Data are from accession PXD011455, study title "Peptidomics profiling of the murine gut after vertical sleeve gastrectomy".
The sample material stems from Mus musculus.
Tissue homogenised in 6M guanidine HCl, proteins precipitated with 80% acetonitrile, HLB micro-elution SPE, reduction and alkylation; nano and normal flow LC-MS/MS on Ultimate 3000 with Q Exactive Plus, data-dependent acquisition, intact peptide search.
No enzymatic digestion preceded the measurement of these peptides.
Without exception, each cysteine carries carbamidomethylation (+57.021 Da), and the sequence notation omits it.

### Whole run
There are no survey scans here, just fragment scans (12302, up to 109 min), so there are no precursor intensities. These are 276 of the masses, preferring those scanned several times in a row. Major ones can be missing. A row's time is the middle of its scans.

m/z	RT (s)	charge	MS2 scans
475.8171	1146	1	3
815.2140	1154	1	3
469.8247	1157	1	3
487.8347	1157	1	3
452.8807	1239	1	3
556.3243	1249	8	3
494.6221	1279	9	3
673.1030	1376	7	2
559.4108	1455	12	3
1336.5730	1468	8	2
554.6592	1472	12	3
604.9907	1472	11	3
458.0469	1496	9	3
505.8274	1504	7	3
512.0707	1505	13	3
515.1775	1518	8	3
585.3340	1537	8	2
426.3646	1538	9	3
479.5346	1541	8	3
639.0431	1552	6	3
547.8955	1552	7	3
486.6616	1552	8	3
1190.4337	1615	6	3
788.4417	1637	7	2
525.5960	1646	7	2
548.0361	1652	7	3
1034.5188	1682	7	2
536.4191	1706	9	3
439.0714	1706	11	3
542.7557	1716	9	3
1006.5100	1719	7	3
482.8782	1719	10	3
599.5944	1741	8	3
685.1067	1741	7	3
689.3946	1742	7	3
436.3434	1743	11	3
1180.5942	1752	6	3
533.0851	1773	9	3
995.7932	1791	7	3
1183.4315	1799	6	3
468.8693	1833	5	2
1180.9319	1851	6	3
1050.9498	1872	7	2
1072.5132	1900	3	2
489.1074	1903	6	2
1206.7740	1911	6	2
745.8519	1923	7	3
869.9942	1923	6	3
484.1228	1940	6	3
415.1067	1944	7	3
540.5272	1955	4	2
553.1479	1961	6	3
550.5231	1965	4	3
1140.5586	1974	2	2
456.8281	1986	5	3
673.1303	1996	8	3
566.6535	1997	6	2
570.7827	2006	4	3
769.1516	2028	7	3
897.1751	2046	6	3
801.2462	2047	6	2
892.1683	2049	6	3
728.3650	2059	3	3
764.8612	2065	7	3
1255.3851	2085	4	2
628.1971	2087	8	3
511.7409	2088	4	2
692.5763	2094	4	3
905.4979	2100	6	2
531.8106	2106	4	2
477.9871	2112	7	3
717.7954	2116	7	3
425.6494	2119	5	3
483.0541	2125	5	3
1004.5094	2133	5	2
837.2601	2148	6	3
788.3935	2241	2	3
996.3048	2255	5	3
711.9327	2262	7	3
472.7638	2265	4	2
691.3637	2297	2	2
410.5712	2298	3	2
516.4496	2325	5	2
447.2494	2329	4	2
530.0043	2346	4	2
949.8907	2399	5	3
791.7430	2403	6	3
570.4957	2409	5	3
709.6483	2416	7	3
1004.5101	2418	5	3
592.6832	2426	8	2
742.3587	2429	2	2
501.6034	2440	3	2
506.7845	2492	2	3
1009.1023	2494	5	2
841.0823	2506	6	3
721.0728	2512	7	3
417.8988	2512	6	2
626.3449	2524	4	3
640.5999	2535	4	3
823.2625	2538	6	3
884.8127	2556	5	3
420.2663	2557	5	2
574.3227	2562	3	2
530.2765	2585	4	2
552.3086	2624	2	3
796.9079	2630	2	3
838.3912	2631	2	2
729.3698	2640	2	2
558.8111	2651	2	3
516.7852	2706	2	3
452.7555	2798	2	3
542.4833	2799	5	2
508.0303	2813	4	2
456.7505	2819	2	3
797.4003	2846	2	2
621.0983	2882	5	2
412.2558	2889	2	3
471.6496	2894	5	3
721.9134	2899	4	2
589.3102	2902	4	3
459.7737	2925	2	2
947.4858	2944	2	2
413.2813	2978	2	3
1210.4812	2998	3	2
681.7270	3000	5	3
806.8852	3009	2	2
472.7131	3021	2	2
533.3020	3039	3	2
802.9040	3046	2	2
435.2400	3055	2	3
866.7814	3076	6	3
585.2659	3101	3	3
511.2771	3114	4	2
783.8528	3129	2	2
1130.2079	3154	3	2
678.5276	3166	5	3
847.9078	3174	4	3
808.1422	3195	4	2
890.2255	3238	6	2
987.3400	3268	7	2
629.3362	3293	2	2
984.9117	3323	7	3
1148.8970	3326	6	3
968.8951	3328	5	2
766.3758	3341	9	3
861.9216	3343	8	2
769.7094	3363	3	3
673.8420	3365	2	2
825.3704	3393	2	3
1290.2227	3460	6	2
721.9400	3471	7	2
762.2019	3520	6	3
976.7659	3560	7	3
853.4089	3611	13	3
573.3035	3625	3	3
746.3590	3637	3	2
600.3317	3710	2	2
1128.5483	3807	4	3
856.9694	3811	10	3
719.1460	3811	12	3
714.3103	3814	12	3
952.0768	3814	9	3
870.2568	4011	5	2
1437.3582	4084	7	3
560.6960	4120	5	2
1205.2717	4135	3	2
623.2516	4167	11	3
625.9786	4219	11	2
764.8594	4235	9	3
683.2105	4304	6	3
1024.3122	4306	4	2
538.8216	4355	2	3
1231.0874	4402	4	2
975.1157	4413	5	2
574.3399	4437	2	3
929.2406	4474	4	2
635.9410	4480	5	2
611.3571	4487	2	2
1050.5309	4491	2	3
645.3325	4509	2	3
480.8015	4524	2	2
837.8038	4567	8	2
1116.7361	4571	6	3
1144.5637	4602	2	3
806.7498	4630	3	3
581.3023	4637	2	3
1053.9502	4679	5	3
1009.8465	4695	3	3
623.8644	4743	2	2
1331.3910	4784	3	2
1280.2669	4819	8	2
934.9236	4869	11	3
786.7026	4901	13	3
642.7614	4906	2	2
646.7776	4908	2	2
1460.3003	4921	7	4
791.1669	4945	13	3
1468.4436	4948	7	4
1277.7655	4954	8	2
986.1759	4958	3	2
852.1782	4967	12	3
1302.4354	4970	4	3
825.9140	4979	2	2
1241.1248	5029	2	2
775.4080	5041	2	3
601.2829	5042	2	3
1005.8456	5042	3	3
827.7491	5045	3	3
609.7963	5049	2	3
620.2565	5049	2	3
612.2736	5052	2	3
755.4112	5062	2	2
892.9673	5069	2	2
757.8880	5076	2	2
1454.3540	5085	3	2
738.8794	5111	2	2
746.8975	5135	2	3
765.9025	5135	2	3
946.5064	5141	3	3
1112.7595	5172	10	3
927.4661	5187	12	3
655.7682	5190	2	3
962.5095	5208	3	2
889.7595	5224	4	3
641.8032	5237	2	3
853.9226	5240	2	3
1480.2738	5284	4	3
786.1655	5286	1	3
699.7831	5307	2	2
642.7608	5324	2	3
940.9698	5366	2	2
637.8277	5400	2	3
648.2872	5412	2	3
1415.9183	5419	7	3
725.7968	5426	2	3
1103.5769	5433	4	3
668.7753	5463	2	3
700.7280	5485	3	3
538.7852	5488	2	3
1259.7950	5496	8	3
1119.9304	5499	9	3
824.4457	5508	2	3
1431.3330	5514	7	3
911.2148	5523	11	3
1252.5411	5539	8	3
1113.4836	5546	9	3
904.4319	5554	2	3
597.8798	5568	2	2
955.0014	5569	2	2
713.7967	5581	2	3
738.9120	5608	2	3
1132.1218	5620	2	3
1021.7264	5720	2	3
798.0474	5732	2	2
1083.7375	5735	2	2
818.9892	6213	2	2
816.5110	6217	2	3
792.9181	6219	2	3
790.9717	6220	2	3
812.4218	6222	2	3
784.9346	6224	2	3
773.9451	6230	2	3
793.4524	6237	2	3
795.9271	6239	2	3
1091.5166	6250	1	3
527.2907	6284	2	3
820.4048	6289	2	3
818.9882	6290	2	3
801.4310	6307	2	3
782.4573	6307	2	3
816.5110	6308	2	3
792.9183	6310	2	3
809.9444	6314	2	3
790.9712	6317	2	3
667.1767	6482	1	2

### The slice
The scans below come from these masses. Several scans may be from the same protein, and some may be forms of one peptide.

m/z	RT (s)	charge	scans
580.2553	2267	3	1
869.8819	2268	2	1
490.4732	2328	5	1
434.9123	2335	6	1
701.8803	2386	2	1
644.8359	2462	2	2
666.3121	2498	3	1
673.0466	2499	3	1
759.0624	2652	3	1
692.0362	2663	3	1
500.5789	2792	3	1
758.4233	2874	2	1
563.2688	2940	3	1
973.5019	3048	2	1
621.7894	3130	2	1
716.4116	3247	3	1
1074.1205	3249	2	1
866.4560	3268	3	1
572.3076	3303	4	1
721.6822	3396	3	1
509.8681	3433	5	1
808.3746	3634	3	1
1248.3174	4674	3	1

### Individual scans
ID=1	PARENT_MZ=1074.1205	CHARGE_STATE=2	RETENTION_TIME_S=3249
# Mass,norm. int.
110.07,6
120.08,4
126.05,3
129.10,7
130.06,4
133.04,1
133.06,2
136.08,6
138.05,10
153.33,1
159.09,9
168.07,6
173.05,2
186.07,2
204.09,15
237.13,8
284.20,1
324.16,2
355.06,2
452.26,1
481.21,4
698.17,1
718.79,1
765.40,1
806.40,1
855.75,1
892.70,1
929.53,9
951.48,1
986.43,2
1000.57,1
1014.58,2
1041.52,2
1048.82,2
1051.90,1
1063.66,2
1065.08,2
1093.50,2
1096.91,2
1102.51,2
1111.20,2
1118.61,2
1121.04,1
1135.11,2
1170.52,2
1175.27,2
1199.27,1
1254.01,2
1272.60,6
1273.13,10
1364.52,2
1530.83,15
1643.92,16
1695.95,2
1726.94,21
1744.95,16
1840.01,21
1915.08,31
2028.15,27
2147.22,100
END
Best candidate: VHSKPAREQLGVLDITIGLT - 0.90
From: Cytochrome c oxidase subunit 8A, mitochondrial (Cox8a, Q64445)
Marked peaks: 1695.95 y16 | 237.13 b2 | 324.16 b3 | 452.26 b4 | 1530.83 b14 | 1643.92 b15 | 1744.95 b16 | 929.53 b17++ | 1915.08 b18 | 2028.15 b19 | 1014.58 b19++ | 1726.94 b16-H2O | 1840.01 b17-H2O | 2147.22 precursor | 284.20 internal IGL | 110.07 H immonium

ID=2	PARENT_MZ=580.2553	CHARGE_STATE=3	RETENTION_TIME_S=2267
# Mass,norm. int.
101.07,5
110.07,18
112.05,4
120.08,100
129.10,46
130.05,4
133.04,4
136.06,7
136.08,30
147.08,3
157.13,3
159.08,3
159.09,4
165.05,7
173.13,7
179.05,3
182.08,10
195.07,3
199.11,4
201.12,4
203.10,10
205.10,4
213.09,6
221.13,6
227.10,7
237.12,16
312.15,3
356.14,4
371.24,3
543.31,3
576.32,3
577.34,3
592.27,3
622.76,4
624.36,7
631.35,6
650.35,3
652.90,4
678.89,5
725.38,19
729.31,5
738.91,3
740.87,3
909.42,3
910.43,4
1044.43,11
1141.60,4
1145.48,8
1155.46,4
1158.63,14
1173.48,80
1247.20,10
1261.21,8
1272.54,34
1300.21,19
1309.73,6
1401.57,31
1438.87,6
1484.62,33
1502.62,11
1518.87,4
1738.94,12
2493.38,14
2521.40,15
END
Best candidate: PEEVHHGEEEVETFA - 0.98
From: Heat shock protein HSP 90-beta (Hsp90ab1, P11499)
Marked peaks: 237.12 y2 | 227.10 b2 | 356.14 b3 | 592.27 b5 | 1044.43 b9 | 1173.48 b10 | 1272.54 b11 | 1401.57 b12 | 1502.62 b13 | 1155.46 b10-H2O | 1484.62 b13-H2O | 199.11 a2 | 1145.48 a10 | 110.07 H immonium | 120.08 F immonium

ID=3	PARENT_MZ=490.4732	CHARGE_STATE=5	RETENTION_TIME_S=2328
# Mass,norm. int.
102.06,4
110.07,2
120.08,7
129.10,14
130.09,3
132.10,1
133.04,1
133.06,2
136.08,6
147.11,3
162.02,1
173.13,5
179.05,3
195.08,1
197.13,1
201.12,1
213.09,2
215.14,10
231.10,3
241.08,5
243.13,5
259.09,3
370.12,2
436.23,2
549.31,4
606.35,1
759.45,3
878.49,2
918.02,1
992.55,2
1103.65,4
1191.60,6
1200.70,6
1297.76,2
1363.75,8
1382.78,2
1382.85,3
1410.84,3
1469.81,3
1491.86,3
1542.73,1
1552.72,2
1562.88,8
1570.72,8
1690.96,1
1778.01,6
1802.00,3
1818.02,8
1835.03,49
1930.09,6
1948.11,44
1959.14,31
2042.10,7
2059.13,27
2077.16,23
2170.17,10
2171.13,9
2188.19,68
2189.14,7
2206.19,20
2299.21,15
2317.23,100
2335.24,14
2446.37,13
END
Best candidate: IEEELGSKAKFAGRSFRNPLAK - 0.99
From: Alpha-enolase (Eno1, P17182)
Marked peaks: 147.11 y1 | 1363.75 y12 | 1491.86 y13 | 1562.88 y14 | 1778.01 y16 | 1835.03 y17 | 918.02 y17++ | 1948.11 y18 | 2077.16 y19 | 2206.19 y20 | 2335.24 y21 | 243.13 b2 | 129.10 y1-H2O | 130.09 y1-NH3 | 201.12 y2-NH3 | 2188.19 y20-H2O | 2317.23 y21-H2O | 215.14 a2 | 231.10 internal EE-CO | 241.08 internal EE-H2O | 259.09 internal EE | 102.06 E immonium | 120.08 F immonium

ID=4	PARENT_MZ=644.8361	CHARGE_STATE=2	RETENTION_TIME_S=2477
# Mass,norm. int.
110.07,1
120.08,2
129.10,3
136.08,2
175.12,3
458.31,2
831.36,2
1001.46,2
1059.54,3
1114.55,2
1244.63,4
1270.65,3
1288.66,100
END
Best candidate: no confident match

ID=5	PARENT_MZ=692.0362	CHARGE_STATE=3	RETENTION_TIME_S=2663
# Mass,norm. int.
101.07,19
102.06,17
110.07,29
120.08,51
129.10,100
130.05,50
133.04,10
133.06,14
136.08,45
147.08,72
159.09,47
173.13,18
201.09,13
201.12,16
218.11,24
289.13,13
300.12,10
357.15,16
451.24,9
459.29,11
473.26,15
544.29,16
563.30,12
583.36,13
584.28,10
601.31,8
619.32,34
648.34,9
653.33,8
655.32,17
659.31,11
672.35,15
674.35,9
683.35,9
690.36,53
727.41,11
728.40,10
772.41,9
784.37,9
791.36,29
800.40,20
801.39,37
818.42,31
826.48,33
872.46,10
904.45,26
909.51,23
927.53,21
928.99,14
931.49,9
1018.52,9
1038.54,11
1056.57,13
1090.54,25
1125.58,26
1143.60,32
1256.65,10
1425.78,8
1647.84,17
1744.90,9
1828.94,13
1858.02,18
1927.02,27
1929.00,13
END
Best candidate: KVNQIGSVTESLQACKLAQ - 0.75; else KVNQIGSVTESIQACKLAQ - 0.20
Mass alone cannot separate the I and L versions.
From: Alpha-enolase (Eno1, P17182) (or a close relative)
Marked peaks (first sequence): 147.08 y1 | 218.11 y2 | 459.29 y4 | 619.32 y5 | 690.36 y6 | 818.42 y7 | 931.49 y8 | 674.35 y12++ | 583.36 b5 | 727.41 b7 | 826.48 b8 | 927.53 b9 | 1056.57 b10 | 1143.60 b11 | 728.40 b14++ | 872.46 b16++ | 928.99 b17++ | 130.05 y1-NH3 | 201.09 y2-NH3 | 801.39 y7-NH3 | 1828.94 y17-H2O | 1929.00 y18-NH3 | 909.51 b9-H2O | 1038.54 b10-H2O | 1125.58 b11-H2O | 563.30 b11-H2O++ | 173.13 internal VT-CO | 201.12 internal VT | 289.13 internal CK | 473.26 internal ACKL | 102.06 E immonium | 133.04 C(cam) immonium

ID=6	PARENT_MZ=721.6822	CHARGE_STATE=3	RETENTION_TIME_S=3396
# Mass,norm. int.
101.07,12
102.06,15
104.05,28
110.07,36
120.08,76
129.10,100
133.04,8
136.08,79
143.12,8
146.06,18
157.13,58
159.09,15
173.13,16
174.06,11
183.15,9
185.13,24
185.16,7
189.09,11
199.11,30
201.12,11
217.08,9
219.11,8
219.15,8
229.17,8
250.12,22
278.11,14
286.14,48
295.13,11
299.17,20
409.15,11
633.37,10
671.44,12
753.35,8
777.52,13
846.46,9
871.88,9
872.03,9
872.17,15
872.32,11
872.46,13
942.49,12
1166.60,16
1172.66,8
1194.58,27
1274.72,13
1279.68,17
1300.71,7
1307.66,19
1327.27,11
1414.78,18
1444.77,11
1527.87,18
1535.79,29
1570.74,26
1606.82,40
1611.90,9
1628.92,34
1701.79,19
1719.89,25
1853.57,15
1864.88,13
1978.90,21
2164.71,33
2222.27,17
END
Best candidate: AINYMAADGDFKIKCVAFE - 0.45
From: Galectin-1 (Lgals1, P16045), if the peptide is right
Marked peaks: 295.13 y2 | 753.35 y6 | 1570.74 y14 | 1701.79 y15 | 1864.88 y16 | 1978.90 y17 | 185.13 b2 | 299.17 b3 | 157.13 a2 | 409.15 internal NYM | 102.06 E immonium | 104.05 M immonium | 120.08 F immonium | 133.04 C(cam) immonium | 136.08 Y immonium

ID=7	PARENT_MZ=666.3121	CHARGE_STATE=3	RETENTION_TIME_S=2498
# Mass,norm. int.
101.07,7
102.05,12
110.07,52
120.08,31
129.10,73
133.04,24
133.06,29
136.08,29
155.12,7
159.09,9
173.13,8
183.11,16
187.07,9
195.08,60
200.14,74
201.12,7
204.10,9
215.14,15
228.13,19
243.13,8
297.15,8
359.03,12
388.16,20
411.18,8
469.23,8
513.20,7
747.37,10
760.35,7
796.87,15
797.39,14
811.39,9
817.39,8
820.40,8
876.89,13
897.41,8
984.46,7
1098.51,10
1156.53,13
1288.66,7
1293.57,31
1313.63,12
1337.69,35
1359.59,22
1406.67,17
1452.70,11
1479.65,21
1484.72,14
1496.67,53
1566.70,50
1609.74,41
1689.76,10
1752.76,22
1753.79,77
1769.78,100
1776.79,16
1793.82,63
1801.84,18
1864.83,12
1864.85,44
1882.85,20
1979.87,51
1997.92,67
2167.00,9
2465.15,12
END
Best candidate: NLCLHFNPRFNAHGDAN - 0.99
From: Galectin-1 (Lgals1, P16045)
Marked peaks: 133.06 y1 | 204.10 y2 | 513.20 y5 | 1098.51 y10 | 1359.59 y12 | 1496.67 y13 | 1609.74 y14 | 1769.78 y15 | 1882.85 y16 | 228.13 b2 | 388.16 b3 | 1484.72 b12 | 811.39 b13++ | 1793.82 b15 | 897.41 b15++ | 1864.85 b16 | 187.07 y2-NH3 | 1479.65 y13-NH3 | 796.87 y14-NH3++ | 1752.76 y15-NH3 | 876.89 y15-NH3++ | 1776.79 b15-NH3 | 200.14 a2 | 411.18 internal CLH | 110.07 H immonium | 120.08 F immonium | 133.04 C(cam) immonium

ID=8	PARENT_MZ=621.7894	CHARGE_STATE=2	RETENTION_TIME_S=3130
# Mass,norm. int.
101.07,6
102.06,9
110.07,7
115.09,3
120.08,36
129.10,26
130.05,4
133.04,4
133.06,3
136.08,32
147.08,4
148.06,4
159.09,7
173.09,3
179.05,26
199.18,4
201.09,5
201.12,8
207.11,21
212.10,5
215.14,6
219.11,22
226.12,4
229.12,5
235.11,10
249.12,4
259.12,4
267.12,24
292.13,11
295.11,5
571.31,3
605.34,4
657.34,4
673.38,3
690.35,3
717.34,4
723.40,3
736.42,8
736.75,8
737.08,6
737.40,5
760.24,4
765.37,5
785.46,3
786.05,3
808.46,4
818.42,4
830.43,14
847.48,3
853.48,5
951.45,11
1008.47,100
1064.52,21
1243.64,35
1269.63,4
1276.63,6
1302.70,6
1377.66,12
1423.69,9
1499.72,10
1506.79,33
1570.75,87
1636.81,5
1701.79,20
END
Best candidate: FSPNRYWLC - 0.60
From: Small ribosomal subunit protein RACK1 (Rack1, P68040), if the peptide is right
Marked peaks: 179.05 y1 | 292.13 y2 | 1008.47 y7 | 235.11 b2 | 765.37 b6 | 951.45 b7 | 1064.52 b8 | 207.11 a2 | 830.43 internal PNRYWL | 120.08 F immonium | 133.04 C(cam) immonium | 136.08 Y immonium | 159.09 W immonium

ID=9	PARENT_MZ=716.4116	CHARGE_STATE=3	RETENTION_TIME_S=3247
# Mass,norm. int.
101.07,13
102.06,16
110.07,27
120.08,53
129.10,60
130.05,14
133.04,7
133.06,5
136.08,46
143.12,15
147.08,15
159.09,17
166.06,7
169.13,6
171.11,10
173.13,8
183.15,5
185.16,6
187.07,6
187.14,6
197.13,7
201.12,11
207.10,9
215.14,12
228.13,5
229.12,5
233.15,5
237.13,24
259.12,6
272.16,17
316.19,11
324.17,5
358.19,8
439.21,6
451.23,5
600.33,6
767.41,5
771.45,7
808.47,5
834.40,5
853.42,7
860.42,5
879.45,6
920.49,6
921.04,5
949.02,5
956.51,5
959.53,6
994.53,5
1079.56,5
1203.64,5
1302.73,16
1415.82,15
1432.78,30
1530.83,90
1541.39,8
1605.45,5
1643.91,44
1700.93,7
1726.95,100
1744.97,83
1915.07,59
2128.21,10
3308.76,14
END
The same neutral mass as scan 1, in a different charge state and at about the same time. The peaks in common include that scan's b2, b3, b14, b15, b16 and b18.
Best candidate: VHSKPAREQLGVLDITIGLT - 0.90
From: Cytochrome c oxidase subunit 8A, mitochondrial (Cox8a, Q64445)
Marked peaks: 233.15 y2 | 237.13 b2 | 324.17 b3 | 1203.64 b11 | 1302.73 b12 | 1415.82 b13 | 1530.83 b14 | 1643.91 b15 | 1744.97 b16 | 1915.07 b18 | 102.06 y1-H2O | 215.14 y2-H2O | 272.16 y3-H2O | 1726.95 b16-H2O | 949.02 b18-H2O++ | 143.12 internal LG-CO | 171.11 internal LG | 201.12 internal LD-CO | 229.12 internal LD | 101.07 Q immonium | 110.07 H immonium

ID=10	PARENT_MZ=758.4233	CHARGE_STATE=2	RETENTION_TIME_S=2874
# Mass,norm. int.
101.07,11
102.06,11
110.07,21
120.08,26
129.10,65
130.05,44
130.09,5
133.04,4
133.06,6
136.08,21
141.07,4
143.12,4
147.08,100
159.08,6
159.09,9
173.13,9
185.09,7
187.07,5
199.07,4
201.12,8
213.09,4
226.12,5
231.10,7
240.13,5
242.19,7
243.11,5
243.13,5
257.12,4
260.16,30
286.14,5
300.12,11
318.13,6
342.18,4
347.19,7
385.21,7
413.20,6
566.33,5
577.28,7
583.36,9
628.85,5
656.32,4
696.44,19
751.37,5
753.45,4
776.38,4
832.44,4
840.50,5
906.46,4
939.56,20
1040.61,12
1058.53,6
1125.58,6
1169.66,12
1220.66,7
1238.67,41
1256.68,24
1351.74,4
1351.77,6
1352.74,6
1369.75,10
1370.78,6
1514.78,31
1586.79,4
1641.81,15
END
Best candidate: LKVNQIGSVTESLQ - 0.75; else LKVNQIGSVTESIQ - 0.20
Mass alone cannot separate the I and L versions.
From: Alpha-enolase (Eno1, P17182) (or a close relative)
Marked peaks (first sequence): 147.08 y1 | 260.16 y2 | 347.19 y3 | 577.28 y5 | 242.19 b2 | 583.36 b5 | 696.44 b6 | 753.45 b7 | 840.50 b8 | 939.56 b9 | 1040.61 b10 | 1169.66 b11 | 1256.68 b12 | 628.85 b12++ | 1369.75 b13 | 130.05 y1-NH3 | 243.13 y2-NH3 | 566.33 b5-NH3 | 1238.67 b12-H2O | 1351.77 b13-H2O | 1352.74 b13-NH3 | 173.13 internal VT-CO | 201.12 internal VT | 213.09 internal TE-H2O | 231.10 internal TE | 243.11 internal NQ | 300.12 internal TES-H2O | 318.13 internal TES | 342.18 internal VNQ | 102.06 E immonium

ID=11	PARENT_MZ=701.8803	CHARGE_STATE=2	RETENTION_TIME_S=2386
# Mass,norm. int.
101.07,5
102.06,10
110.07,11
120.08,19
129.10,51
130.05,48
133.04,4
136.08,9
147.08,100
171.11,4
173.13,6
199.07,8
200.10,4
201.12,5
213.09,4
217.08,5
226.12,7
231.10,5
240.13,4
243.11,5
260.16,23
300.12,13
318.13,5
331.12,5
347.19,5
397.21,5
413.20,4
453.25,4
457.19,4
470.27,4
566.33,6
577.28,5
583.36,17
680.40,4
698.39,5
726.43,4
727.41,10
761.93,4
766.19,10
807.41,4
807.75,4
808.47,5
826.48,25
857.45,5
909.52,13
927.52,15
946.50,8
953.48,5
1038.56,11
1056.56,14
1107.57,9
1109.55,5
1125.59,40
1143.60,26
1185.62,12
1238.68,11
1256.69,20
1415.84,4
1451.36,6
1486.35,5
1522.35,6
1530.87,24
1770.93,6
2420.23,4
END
Best candidate: KVNQIGSVTESLQ - 0.75; else KVNQIGSVTESIQ - 0.20
Mass alone cannot separate the I and L versions.
From: Alpha-enolase (Eno1, P17182) (or a close relative)
Marked peaks (first sequence): 147.08 y1 | 260.16 y2 | 347.19 y3 | 577.28 y5 | 470.27 b4 | 583.36 b5 | 727.41 b7 | 826.48 b8 | 927.52 b9 | 1056.56 b10 | 1143.60 b11 | 1256.69 b12 | 130.05 y1-NH3 | 453.25 b4-NH3 | 566.33 b5-NH3 | 808.47 b8-H2O | 909.52 b9-H2O | 1038.56 b10-H2O | 1125.59 b11-H2O | 1238.68 b12-H2O | 171.11 internal IG | 173.13 internal VT-CO | 199.07 internal ES-H2O | 201.12 internal VT | 213.09 internal TE-H2O | 217.08 internal ES | 231.10 internal TE | 243.11 internal NQ | 300.12 internal TES-H2O | 318.13 internal TES | 102.06 E immonium

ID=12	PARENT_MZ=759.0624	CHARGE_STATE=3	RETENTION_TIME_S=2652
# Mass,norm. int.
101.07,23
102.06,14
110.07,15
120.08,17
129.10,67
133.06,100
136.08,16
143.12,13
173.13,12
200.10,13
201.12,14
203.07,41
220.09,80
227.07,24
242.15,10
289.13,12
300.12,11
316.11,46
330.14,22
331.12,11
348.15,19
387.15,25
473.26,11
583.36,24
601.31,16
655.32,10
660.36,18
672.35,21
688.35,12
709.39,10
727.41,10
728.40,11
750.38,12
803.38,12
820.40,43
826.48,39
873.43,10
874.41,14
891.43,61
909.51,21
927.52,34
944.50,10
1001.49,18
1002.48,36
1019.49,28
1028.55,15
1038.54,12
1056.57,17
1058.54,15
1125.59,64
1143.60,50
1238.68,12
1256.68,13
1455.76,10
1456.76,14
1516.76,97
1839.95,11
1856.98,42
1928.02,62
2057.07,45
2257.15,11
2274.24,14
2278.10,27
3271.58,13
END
Best candidate: KVNQIGSVTESLQACKLAQSN - 0.75; else KVNQIGSVTESIQACKLAQSN - 0.20
Mass alone cannot separate the I and L versions.
From: Alpha-enolase (Eno1, P17182) (or a close relative)
Marked peaks (first sequence): 133.06 y1 | 220.09 y2 | 348.15 y3 | 660.36 y6 | 820.40 y7 | 891.43 y8 | 1019.49 y9 | 583.36 b5 | 727.41 b7 | 826.48 b8 | 927.52 b9 | 1056.57 b10 | 1143.60 b11 | 1256.68 b12 | 728.40 b14++ | 1856.98 b17 | 1928.02 b18 | 1028.55 b19++ | 203.07 y2-NH3 | 330.14 y3-H2O | 331.12 y3-NH3 | 803.38 y7-NH3 | 873.43 y8-H2O | 874.41 y8-NH3 | 1001.49 y9-H2O | 1002.48 y9-NH3 | 709.39 b7-H2O | 909.51 b9-H2O | 1125.59 b11-H2O | 1238.68 b12-H2O | 1839.95 b17-NH3 | 173.13 internal VT-CO | 200.10 internal QA | 201.12 internal VT | 242.15 internal QI | 289.13 internal CK | 473.26 internal ACKL | 101.07 Q immonium | 102.06 E immonium

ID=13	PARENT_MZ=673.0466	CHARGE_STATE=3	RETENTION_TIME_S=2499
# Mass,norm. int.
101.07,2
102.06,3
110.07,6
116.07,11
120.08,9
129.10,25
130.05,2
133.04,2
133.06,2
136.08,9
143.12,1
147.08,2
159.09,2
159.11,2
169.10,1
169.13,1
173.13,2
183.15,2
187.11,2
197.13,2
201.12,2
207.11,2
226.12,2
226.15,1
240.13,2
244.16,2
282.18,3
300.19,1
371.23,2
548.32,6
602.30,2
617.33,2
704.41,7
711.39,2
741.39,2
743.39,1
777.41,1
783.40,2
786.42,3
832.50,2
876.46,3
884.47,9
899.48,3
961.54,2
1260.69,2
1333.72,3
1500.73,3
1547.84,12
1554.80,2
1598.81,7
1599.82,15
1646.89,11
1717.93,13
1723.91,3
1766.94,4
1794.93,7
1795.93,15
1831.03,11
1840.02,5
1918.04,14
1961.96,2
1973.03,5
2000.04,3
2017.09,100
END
Best candidate: VSLAVCKAGAVEKGVPLYR - 0.99
From: Alpha-enolase (Eno1, P17182)
Marked peaks: 548.32 y4 | 704.41 y6 | 832.50 y7 | 961.54 y8 | 1547.84 y14 | 1646.89 y15 | 1717.93 y16 | 1831.03 y17 | 1918.04 y18 | 187.11 b2 | 300.19 b3 | 371.23 b4 | 169.10 b2-H2O | 282.18 b3-H2O | 741.39 b7-NH3 | 159.11 a2 | 102.06 E immonium | 133.04 C(cam) immonium | 136.08 Y immonium

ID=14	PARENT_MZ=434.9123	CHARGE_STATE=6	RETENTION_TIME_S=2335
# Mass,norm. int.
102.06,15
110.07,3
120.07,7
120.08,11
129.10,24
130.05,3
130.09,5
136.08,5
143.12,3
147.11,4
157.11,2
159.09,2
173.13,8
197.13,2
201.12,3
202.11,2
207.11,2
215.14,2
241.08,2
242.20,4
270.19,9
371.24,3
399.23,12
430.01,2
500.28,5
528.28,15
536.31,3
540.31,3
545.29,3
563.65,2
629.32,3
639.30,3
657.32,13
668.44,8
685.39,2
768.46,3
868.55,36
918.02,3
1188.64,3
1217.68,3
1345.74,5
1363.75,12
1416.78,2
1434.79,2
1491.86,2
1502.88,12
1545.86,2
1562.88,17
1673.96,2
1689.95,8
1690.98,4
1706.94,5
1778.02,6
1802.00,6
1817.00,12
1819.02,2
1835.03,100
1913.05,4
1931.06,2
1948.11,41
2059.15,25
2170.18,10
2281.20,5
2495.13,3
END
Relative to scan 3, this peptide measures about 156.10 Da heavier. The peaks in common include scan 3's y1, y12, y13, y14, y16, y17, y17++ and y18. Moved by the same mass: scan 3's b2 to 399.23 (b3 here).
Best candidate: RIEEELGSKAKFAGRSFRNPLAK - 0.99
From: Alpha-enolase (Eno1, P17182)
Marked peaks: 147.11 y1 | 1363.75 y12 | 1491.86 y13 | 1562.88 y14 | 1690.98 y15 | 1778.02 y16 | 1835.03 y17 | 918.02 y17++ | 1948.11 y18 | 270.19 b2 | 399.23 b3 | 528.28 b4 | 657.32 b5 | 129.10 y1-H2O | 130.09 y1-NH3 | 201.12 y2-NH3 | 536.31 y9-NH3++ | 1345.74 y12-H2O | 1545.86 y14-NH3 | 1673.96 y15-NH3 | 2059.15 y19-H2O | 639.30 b5-H2O | 242.20 a2 | 371.24 a3 | 500.28 a4 | 629.32 a5 | 102.06 E immonium | 120.08 F immonium

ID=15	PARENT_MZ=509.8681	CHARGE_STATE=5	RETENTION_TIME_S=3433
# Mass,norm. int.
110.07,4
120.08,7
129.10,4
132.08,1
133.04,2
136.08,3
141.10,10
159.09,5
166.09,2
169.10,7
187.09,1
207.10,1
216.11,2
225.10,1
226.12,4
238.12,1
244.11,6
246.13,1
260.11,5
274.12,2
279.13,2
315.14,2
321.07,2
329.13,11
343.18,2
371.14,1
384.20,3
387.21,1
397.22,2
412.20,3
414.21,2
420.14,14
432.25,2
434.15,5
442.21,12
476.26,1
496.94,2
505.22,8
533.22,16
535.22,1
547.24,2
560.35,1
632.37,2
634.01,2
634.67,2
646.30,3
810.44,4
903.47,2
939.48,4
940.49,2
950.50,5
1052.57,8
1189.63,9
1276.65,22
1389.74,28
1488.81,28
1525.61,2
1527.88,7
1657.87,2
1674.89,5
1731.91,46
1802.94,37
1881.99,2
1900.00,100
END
Best candidate: VCCLLPAGWVLSHLESYKKRE - 0.99
From: Cytochrome c oxidase subunit 8A, mitochondrial (Cox8a, Q64445)
Marked peaks: 432.25 y3 | 560.35 y4 | 810.44 y6 | 939.48 y7 | 1052.57 y8 | 1189.63 y9 | 397.22 y9+++ | 1276.65 y10 | 1389.74 y11 | 1488.81 y12 | 496.94 y12+++ | 1674.89 y13 | 1731.91 y14 | 1802.94 y15 | 1900.00 y16 | 950.50 y16++ | 634.01 y16+++ | 260.11 b2 | 420.14 b3 | 533.22 b4 | 646.30 b5 | 1657.87 y13-NH3 | 1881.99 y16-H2O | 505.22 a4 | 141.10 internal PA-CO | 169.10 internal PA | 216.11 internal GW-CO | 225.10 internal SH | 226.12 internal PAG | 244.11 internal GW | 246.13 internal CL-CO | 274.12 internal CL | 315.14 internal AGW | 321.07 internal CC | 343.18 internal GWV | 387.21 internal CLL | 412.20 internal PAGW | 414.21 internal AGWV | 434.15 internal CCL | 547.24 internal CCLL | 110.07 H immonium | 133.04 C(cam) immonium | 136.08 Y immonium | 159.09 W immonium

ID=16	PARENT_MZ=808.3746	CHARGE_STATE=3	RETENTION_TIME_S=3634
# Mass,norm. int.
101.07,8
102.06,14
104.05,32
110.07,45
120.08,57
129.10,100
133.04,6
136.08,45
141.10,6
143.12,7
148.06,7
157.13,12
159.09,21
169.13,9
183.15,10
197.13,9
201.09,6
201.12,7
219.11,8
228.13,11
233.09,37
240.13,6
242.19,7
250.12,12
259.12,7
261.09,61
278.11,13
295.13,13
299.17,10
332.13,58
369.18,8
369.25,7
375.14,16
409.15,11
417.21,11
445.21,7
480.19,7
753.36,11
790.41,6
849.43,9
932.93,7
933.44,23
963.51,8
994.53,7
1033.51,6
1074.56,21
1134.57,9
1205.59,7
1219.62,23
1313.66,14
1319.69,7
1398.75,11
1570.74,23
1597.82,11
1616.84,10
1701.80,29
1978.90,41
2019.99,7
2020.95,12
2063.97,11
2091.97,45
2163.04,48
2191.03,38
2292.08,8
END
Best candidate: MEAINYMAADGDFKIKCVAFE - 0.99
From: Galectin-1 (Lgals1, P16045)
Marked peaks: 148.06 y1 | 295.13 y2 | 753.36 y6 | 994.53 y8 | 1313.66 y11 | 1570.74 y14 | 1701.80 y15 | 932.93 y16++ | 1978.90 y17 | 2091.97 y18 | 2163.04 y19 | 2292.08 y20 | 261.09 b2 | 332.13 b3 | 445.21 b4 | 849.43 y7-NH3 | 233.09 a2 | 417.21 a4 | 201.09 internal EA | 219.11 internal AF | 228.13 internal IN | 242.19 internal KI | 250.12 internal NY-CO | 278.11 internal NY | 299.17 internal AIN | 409.15 internal NYM | 480.19 internal NYMA | 102.06 E immonium | 104.05 M immonium | 120.08 F immonium | 133.04 C(cam) immonium | 136.08 Y immonium

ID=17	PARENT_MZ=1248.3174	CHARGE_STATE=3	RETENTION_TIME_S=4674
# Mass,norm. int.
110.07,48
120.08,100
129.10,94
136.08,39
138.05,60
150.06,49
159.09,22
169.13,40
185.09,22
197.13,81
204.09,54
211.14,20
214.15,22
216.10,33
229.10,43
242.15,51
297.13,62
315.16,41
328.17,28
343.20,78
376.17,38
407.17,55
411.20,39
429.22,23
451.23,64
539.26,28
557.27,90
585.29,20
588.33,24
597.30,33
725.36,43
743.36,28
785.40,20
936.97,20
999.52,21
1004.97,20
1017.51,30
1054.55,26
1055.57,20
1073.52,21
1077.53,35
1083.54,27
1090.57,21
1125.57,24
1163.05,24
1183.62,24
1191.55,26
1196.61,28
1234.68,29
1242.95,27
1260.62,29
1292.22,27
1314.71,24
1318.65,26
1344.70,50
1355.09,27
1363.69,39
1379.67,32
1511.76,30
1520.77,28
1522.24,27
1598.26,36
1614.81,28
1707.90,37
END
Best candidate: unassigned

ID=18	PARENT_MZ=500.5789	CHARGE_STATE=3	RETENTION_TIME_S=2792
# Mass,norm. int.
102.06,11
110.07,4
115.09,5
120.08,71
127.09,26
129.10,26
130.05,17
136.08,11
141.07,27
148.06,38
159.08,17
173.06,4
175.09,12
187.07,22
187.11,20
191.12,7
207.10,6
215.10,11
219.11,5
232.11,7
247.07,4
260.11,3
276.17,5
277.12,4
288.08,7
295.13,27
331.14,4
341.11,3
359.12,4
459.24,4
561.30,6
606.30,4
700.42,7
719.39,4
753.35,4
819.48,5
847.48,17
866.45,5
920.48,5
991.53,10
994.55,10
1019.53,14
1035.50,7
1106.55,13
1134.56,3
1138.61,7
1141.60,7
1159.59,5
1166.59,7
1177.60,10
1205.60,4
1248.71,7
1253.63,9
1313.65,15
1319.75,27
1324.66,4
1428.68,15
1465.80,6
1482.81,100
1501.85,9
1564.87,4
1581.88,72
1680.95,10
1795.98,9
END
Relative to scan 16, the neutral mass is about 923.39 Da lighter. Recurring here: that scan's y1, y2, y6, y8 and y11.
Best candidate: ADGDFKIKCVAFE - 0.99
From: Galectin-1 (Lgals1, P16045)
Marked peaks: 148.06 y1 | 295.13 y2 | 753.35 y6 | 866.45 y7 | 994.55 y8 | 1141.60 y9 | 1313.65 y11 | 1428.68 y12 | 187.07 b2 | 359.12 b4 | 1035.50 b9 | 1134.56 b10 | 1205.60 b11 | 130.05 y1-H2O | 277.12 y2-H2O | 341.11 b4-H2O | 159.08 a2 | 1177.60 a11 | 288.08 internal DGD | 331.14 internal CVA | 459.24 internal KCVA | 102.06 E immonium | 120.08 F immonium

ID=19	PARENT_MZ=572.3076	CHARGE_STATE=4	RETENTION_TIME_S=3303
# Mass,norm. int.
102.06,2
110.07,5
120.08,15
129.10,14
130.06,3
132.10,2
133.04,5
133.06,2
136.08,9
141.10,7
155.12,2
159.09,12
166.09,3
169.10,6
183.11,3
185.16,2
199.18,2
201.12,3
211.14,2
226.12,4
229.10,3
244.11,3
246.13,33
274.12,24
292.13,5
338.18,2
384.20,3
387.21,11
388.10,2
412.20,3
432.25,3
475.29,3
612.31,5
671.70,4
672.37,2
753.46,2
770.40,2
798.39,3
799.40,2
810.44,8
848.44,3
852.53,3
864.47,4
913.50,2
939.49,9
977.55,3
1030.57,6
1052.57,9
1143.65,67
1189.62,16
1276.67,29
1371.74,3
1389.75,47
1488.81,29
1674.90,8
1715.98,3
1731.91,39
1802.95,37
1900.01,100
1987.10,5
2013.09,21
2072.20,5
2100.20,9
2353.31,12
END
Against scan 15, this peptide measures about 259.10 Da lighter. Shared peaks include that scan's y9, y10, y11, y12, y13, y14, y15 and y16. Moved by the same mass: scan 15's b4 to 274.12 (b2 here), b5 to 387.21 (b3 here).
Best candidate: CLLPAGWVLSHLESYKKRE - 0.99
From: Cytochrome c oxidase subunit 8A, mitochondrial (Cox8a, Q64445)
Marked peaks: 432.25 y3 | 810.44 y6 | 939.49 y7 | 1052.57 y8 | 1189.62 y9 | 1276.67 y10 | 1389.75 y11 | 1488.81 y12 | 1674.90 y13 | 1731.91 y14 | 1802.95 y15 | 1900.01 y16 | 2013.09 y17 | 671.70 y17+++ | 274.12 b2 | 387.21 b3 | 612.31 b6 | 798.39 b7 | 1371.74 y11-H2O | 133.04 a1 | 246.13 a2 | 770.40 a7 | 141.10 internal PA-CO | 169.10 internal PA | 183.11 internal LS-H2O | 201.12 internal LS | 211.14 internal LP | 226.12 internal PAG | 244.11 internal GW | 338.18 internal LSH | 412.20 internal PAGW | 102.06 E immonium | 110.07 H immonium | 136.08 Y immonium | 159.09 W immonium

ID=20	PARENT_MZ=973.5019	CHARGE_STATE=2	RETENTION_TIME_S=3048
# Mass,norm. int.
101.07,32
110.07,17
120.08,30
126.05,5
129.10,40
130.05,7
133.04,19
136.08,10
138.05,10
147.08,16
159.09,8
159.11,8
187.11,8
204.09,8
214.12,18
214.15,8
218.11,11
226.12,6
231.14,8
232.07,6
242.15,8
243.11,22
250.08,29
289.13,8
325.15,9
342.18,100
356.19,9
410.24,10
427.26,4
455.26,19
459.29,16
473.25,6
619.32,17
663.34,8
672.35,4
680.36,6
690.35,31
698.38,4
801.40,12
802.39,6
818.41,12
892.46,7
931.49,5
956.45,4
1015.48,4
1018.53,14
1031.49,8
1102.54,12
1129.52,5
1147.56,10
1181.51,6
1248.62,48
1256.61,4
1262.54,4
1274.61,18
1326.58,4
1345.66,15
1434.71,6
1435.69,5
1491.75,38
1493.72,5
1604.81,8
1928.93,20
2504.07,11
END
Best candidate: VNQIGSVTESLQACKLAQ - 0.75; else VNQIGSVTESIQACKLAQ - 0.20
Mass alone cannot separate the I and L versions.
From: Alpha-enolase (Eno1, P17182) (or a close relative)
Marked peaks (first sequence): 147.08 y1 | 218.11 y2 | 459.29 y4 | 619.32 y5 | 690.35 y6 | 818.41 y7 | 931.49 y8 | 1018.53 y9 | 1147.56 y10 | 1248.62 y11 | 1434.71 y13 | 1491.75 y14 | 1604.81 y15 | 214.12 b2 | 342.18 b3 | 455.26 b4 | 698.38 b7 | 1015.48 b10 | 130.05 y1-NH3 | 801.40 y7-NH3 | 325.15 b3-NH3 | 680.36 b7-H2O | 427.26 a4 | 159.11 internal SV-CO | 187.11 internal SV | 214.15 internal QI-CO | 232.07 internal AC | 242.15 internal QI | 243.11 internal NQ | 289.13 internal CK | 356.19 internal NQI | 473.25 internal ACKL | 101.07 Q immonium | 133.04 C(cam) immonium

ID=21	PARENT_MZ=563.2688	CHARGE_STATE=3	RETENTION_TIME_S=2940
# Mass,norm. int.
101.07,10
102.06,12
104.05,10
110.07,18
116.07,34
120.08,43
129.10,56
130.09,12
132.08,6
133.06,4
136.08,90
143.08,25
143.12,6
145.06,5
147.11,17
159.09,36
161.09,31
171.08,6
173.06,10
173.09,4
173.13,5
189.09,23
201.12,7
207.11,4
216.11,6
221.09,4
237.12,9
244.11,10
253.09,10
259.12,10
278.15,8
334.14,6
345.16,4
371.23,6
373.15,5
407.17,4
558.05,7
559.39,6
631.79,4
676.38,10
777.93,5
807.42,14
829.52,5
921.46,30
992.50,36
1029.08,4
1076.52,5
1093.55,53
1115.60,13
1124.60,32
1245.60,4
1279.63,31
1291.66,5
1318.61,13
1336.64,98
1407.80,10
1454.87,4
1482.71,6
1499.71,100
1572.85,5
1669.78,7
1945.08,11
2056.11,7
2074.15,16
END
Best candidate: STYGWTANMERIMK - 0.99
From: Heat shock protein HSP 90-beta (Hsp90ab1, P11499) (or a close relative)
Marked peaks: 147.11 y1 | 278.15 y2 | 676.38 y5 | 807.42 y6 | 921.46 y7 | 992.50 y8 | 1093.55 y9 | 1279.63 y10 | 1336.64 y11 | 1499.71 y12 | 189.09 b2 | 129.10 y1-H2O | 130.09 y1-NH3 | 1076.52 y9-NH3 | 171.08 b2-H2O | 334.14 b3-H2O | 161.09 a2 | 173.09 internal TA | 216.11 internal GW-CO | 221.09 internal YG | 244.11 internal GW | 345.16 internal GWT | 407.17 internal YGW | 102.06 E immonium | 104.05 M immonium | 136.08 Y immonium | 159.09 W immonium

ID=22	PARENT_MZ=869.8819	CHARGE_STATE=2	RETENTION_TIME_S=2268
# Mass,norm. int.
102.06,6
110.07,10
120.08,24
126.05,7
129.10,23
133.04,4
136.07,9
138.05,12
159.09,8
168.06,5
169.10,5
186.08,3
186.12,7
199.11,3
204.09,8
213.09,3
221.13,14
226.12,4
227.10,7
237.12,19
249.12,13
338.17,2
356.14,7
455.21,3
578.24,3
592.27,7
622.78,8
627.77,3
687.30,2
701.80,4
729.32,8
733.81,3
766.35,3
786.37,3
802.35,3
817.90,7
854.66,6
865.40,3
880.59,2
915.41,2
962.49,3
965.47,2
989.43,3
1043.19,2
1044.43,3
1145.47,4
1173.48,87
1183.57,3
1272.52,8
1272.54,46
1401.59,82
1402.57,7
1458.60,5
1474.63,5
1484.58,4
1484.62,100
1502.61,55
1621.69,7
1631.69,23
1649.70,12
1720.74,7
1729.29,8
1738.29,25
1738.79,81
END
The same neutral mass as scan 2, in a different charge state and at about the same time. Recurring here: scan 2's b3, b5, b9, b10, b11, b12, b13 and y2.
Best candidate: PEEVHHGEEEVETFA - 0.99
From: Heat shock protein HSP 90-beta (Hsp90ab1, P11499)
Marked peaks: 237.12 y2 | 338.17 y3 | 227.10 b2 | 356.14 b3 | 455.21 b4 | 592.27 b5 | 729.32 b6 | 915.41 b8 | 1044.43 b9 | 1173.48 b10 | 1272.54 b11 | 1401.59 b12 | 1502.61 b13 | 1649.70 b14 | 578.24 b10-H2O++ | 627.77 b11-H2O++ | 1484.62 b13-H2O | 1631.69 b14-H2O | 199.11 a2 | 1145.47 a10 | 1474.63 a13 | 221.13 internal TF-CO | 249.12 internal TF | 102.06 E immonium | 110.07 H immonium | 120.08 F immonium

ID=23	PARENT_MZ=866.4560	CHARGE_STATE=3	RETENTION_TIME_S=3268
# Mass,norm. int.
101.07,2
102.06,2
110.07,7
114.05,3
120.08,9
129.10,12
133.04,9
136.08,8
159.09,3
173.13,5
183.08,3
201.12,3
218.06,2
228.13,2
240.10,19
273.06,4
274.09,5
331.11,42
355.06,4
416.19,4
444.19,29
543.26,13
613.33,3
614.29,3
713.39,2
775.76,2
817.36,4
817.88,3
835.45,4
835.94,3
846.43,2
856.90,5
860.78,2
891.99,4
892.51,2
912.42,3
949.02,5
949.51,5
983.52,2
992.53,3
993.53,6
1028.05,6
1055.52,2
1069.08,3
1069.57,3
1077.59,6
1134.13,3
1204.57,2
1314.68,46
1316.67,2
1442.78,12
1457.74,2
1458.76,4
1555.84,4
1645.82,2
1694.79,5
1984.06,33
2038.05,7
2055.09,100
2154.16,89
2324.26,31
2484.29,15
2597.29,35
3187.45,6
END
Best candidate: [+42.0106]-ACGLVASNLNLKPGECLKVRGEVA - 0.99
From: Galectin-1 (Lgals1, P16045)
Marked peaks: 1314.68 y12 | 1442.78 y13 | 1555.84 y14 | 835.45 y15++ | 891.99 y16++ | 949.02 y17++ | 1984.06 y18 | 992.53 y18++ | 2055.09 y19 | 1028.05 y19++ | 2154.16 y20 | 1077.59 y20++ | 1134.13 y21++ | 2324.26 y22 | 2484.29 y23 | 114.05 b1 | 274.09 b2 | 331.11 b3 | 444.19 b4 | 543.26 b5 | 614.29 b6 | 613.33 y6-NH3 | 983.52 y18-H2O++ | 2038.05 y19-NH3 | 1069.08 y20-NH3++ | 416.19 a4 | 860.78 precursor-NH3+++ | 218.06 internal CG | 228.13 internal NL | 102.06 E immonium | 133.04 C(cam) immonium

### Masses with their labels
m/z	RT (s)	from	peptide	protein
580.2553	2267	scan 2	PEEVHHGEEEVETFA	Hsp90ab1
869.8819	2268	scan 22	PEEVHHGEEEVETFA	Hsp90ab1
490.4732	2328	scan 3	IEEELGSKAKFAGRSFRNPLAK	Eno1
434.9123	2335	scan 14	RIEEELGSKAKFAGRSFRNPLAK	Eno1
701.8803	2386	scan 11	KVNQIGSVTESLQ (I or L uncertain)	Eno1 (or a close relative)
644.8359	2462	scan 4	no label	-
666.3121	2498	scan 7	NLCLHFNPRFNAHGDAN	Lgals1
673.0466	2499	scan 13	VSLAVCKAGAVEKGVPLYR	Eno1
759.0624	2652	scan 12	KVNQIGSVTESLQACKLAQSN (I or L uncertain)	Eno1 (or a close relative)
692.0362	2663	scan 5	KVNQIGSVTESLQACKLAQ (I or L uncertain)	Eno1 (or a close relative)
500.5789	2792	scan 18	ADGDFKIKCVAFE	Lgals1
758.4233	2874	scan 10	LKVNQIGSVTESLQ (I or L uncertain)	Eno1 (or a close relative)
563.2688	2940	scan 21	STYGWTANMERIMK	Hsp90ab1 (or a close relative)
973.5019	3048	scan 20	VNQIGSVTESLQACKLAQ (I or L uncertain)	Eno1 (or a close relative)
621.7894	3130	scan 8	FSPNRYWLC (uncertain)	Rack1, if the peptide is right
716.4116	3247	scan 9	VHSKPAREQLGVLDITIGLT	Cox8a
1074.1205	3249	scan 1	VHSKPAREQLGVLDITIGLT	Cox8a
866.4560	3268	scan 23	[+42.0106]-ACGLVASNLNLKPGECLKVRGEVA	Lgals1
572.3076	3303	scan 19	CLLPAGWVLSHLESYKKRE	Cox8a
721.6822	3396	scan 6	AINYMAADGDFKIKCVAFE (only a guess)	Lgals1, if the peptide is right
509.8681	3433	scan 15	VCCLLPAGWVLSHLESYKKRE	Cox8a
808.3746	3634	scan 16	MEAINYMAADGDFKIKCVAFE	Lgals1
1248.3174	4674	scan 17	no label	-

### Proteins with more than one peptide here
- Scans 1, 9, 15 and 19: 3 peptides of Cytochrome c oxidase subunit 8A, mitochondrial (Cox8a, Q64445). These scans cover residues 26-45 and 49-69 of its 69 residues.
- Scans 2, 21 and 22: 2 peptides of Heat shock protein HSP 90-beta (Hsp90ab1, P11499). These scans cover residues 2-16 and 594-607 of its 724 residues. 1 of the peptides could also come from a close relative.
- Scans 3, 5, 10, 11, 12, 13, 14 and 20: 8 peptides of Alpha-enolase (Eno1, P17182). These scans cover residues 114-132, 342-363 and 412-434 of its 434 residues. 5 of the peptides could also come from a close relative.
- Scans 7, 16, 18 and 23: 4 peptides of Galectin-1 (Lgals1, P16045). These scans cover residues 2-25, 41-57 and 115-135 of its 135 residues. Scan 6 may belong here too.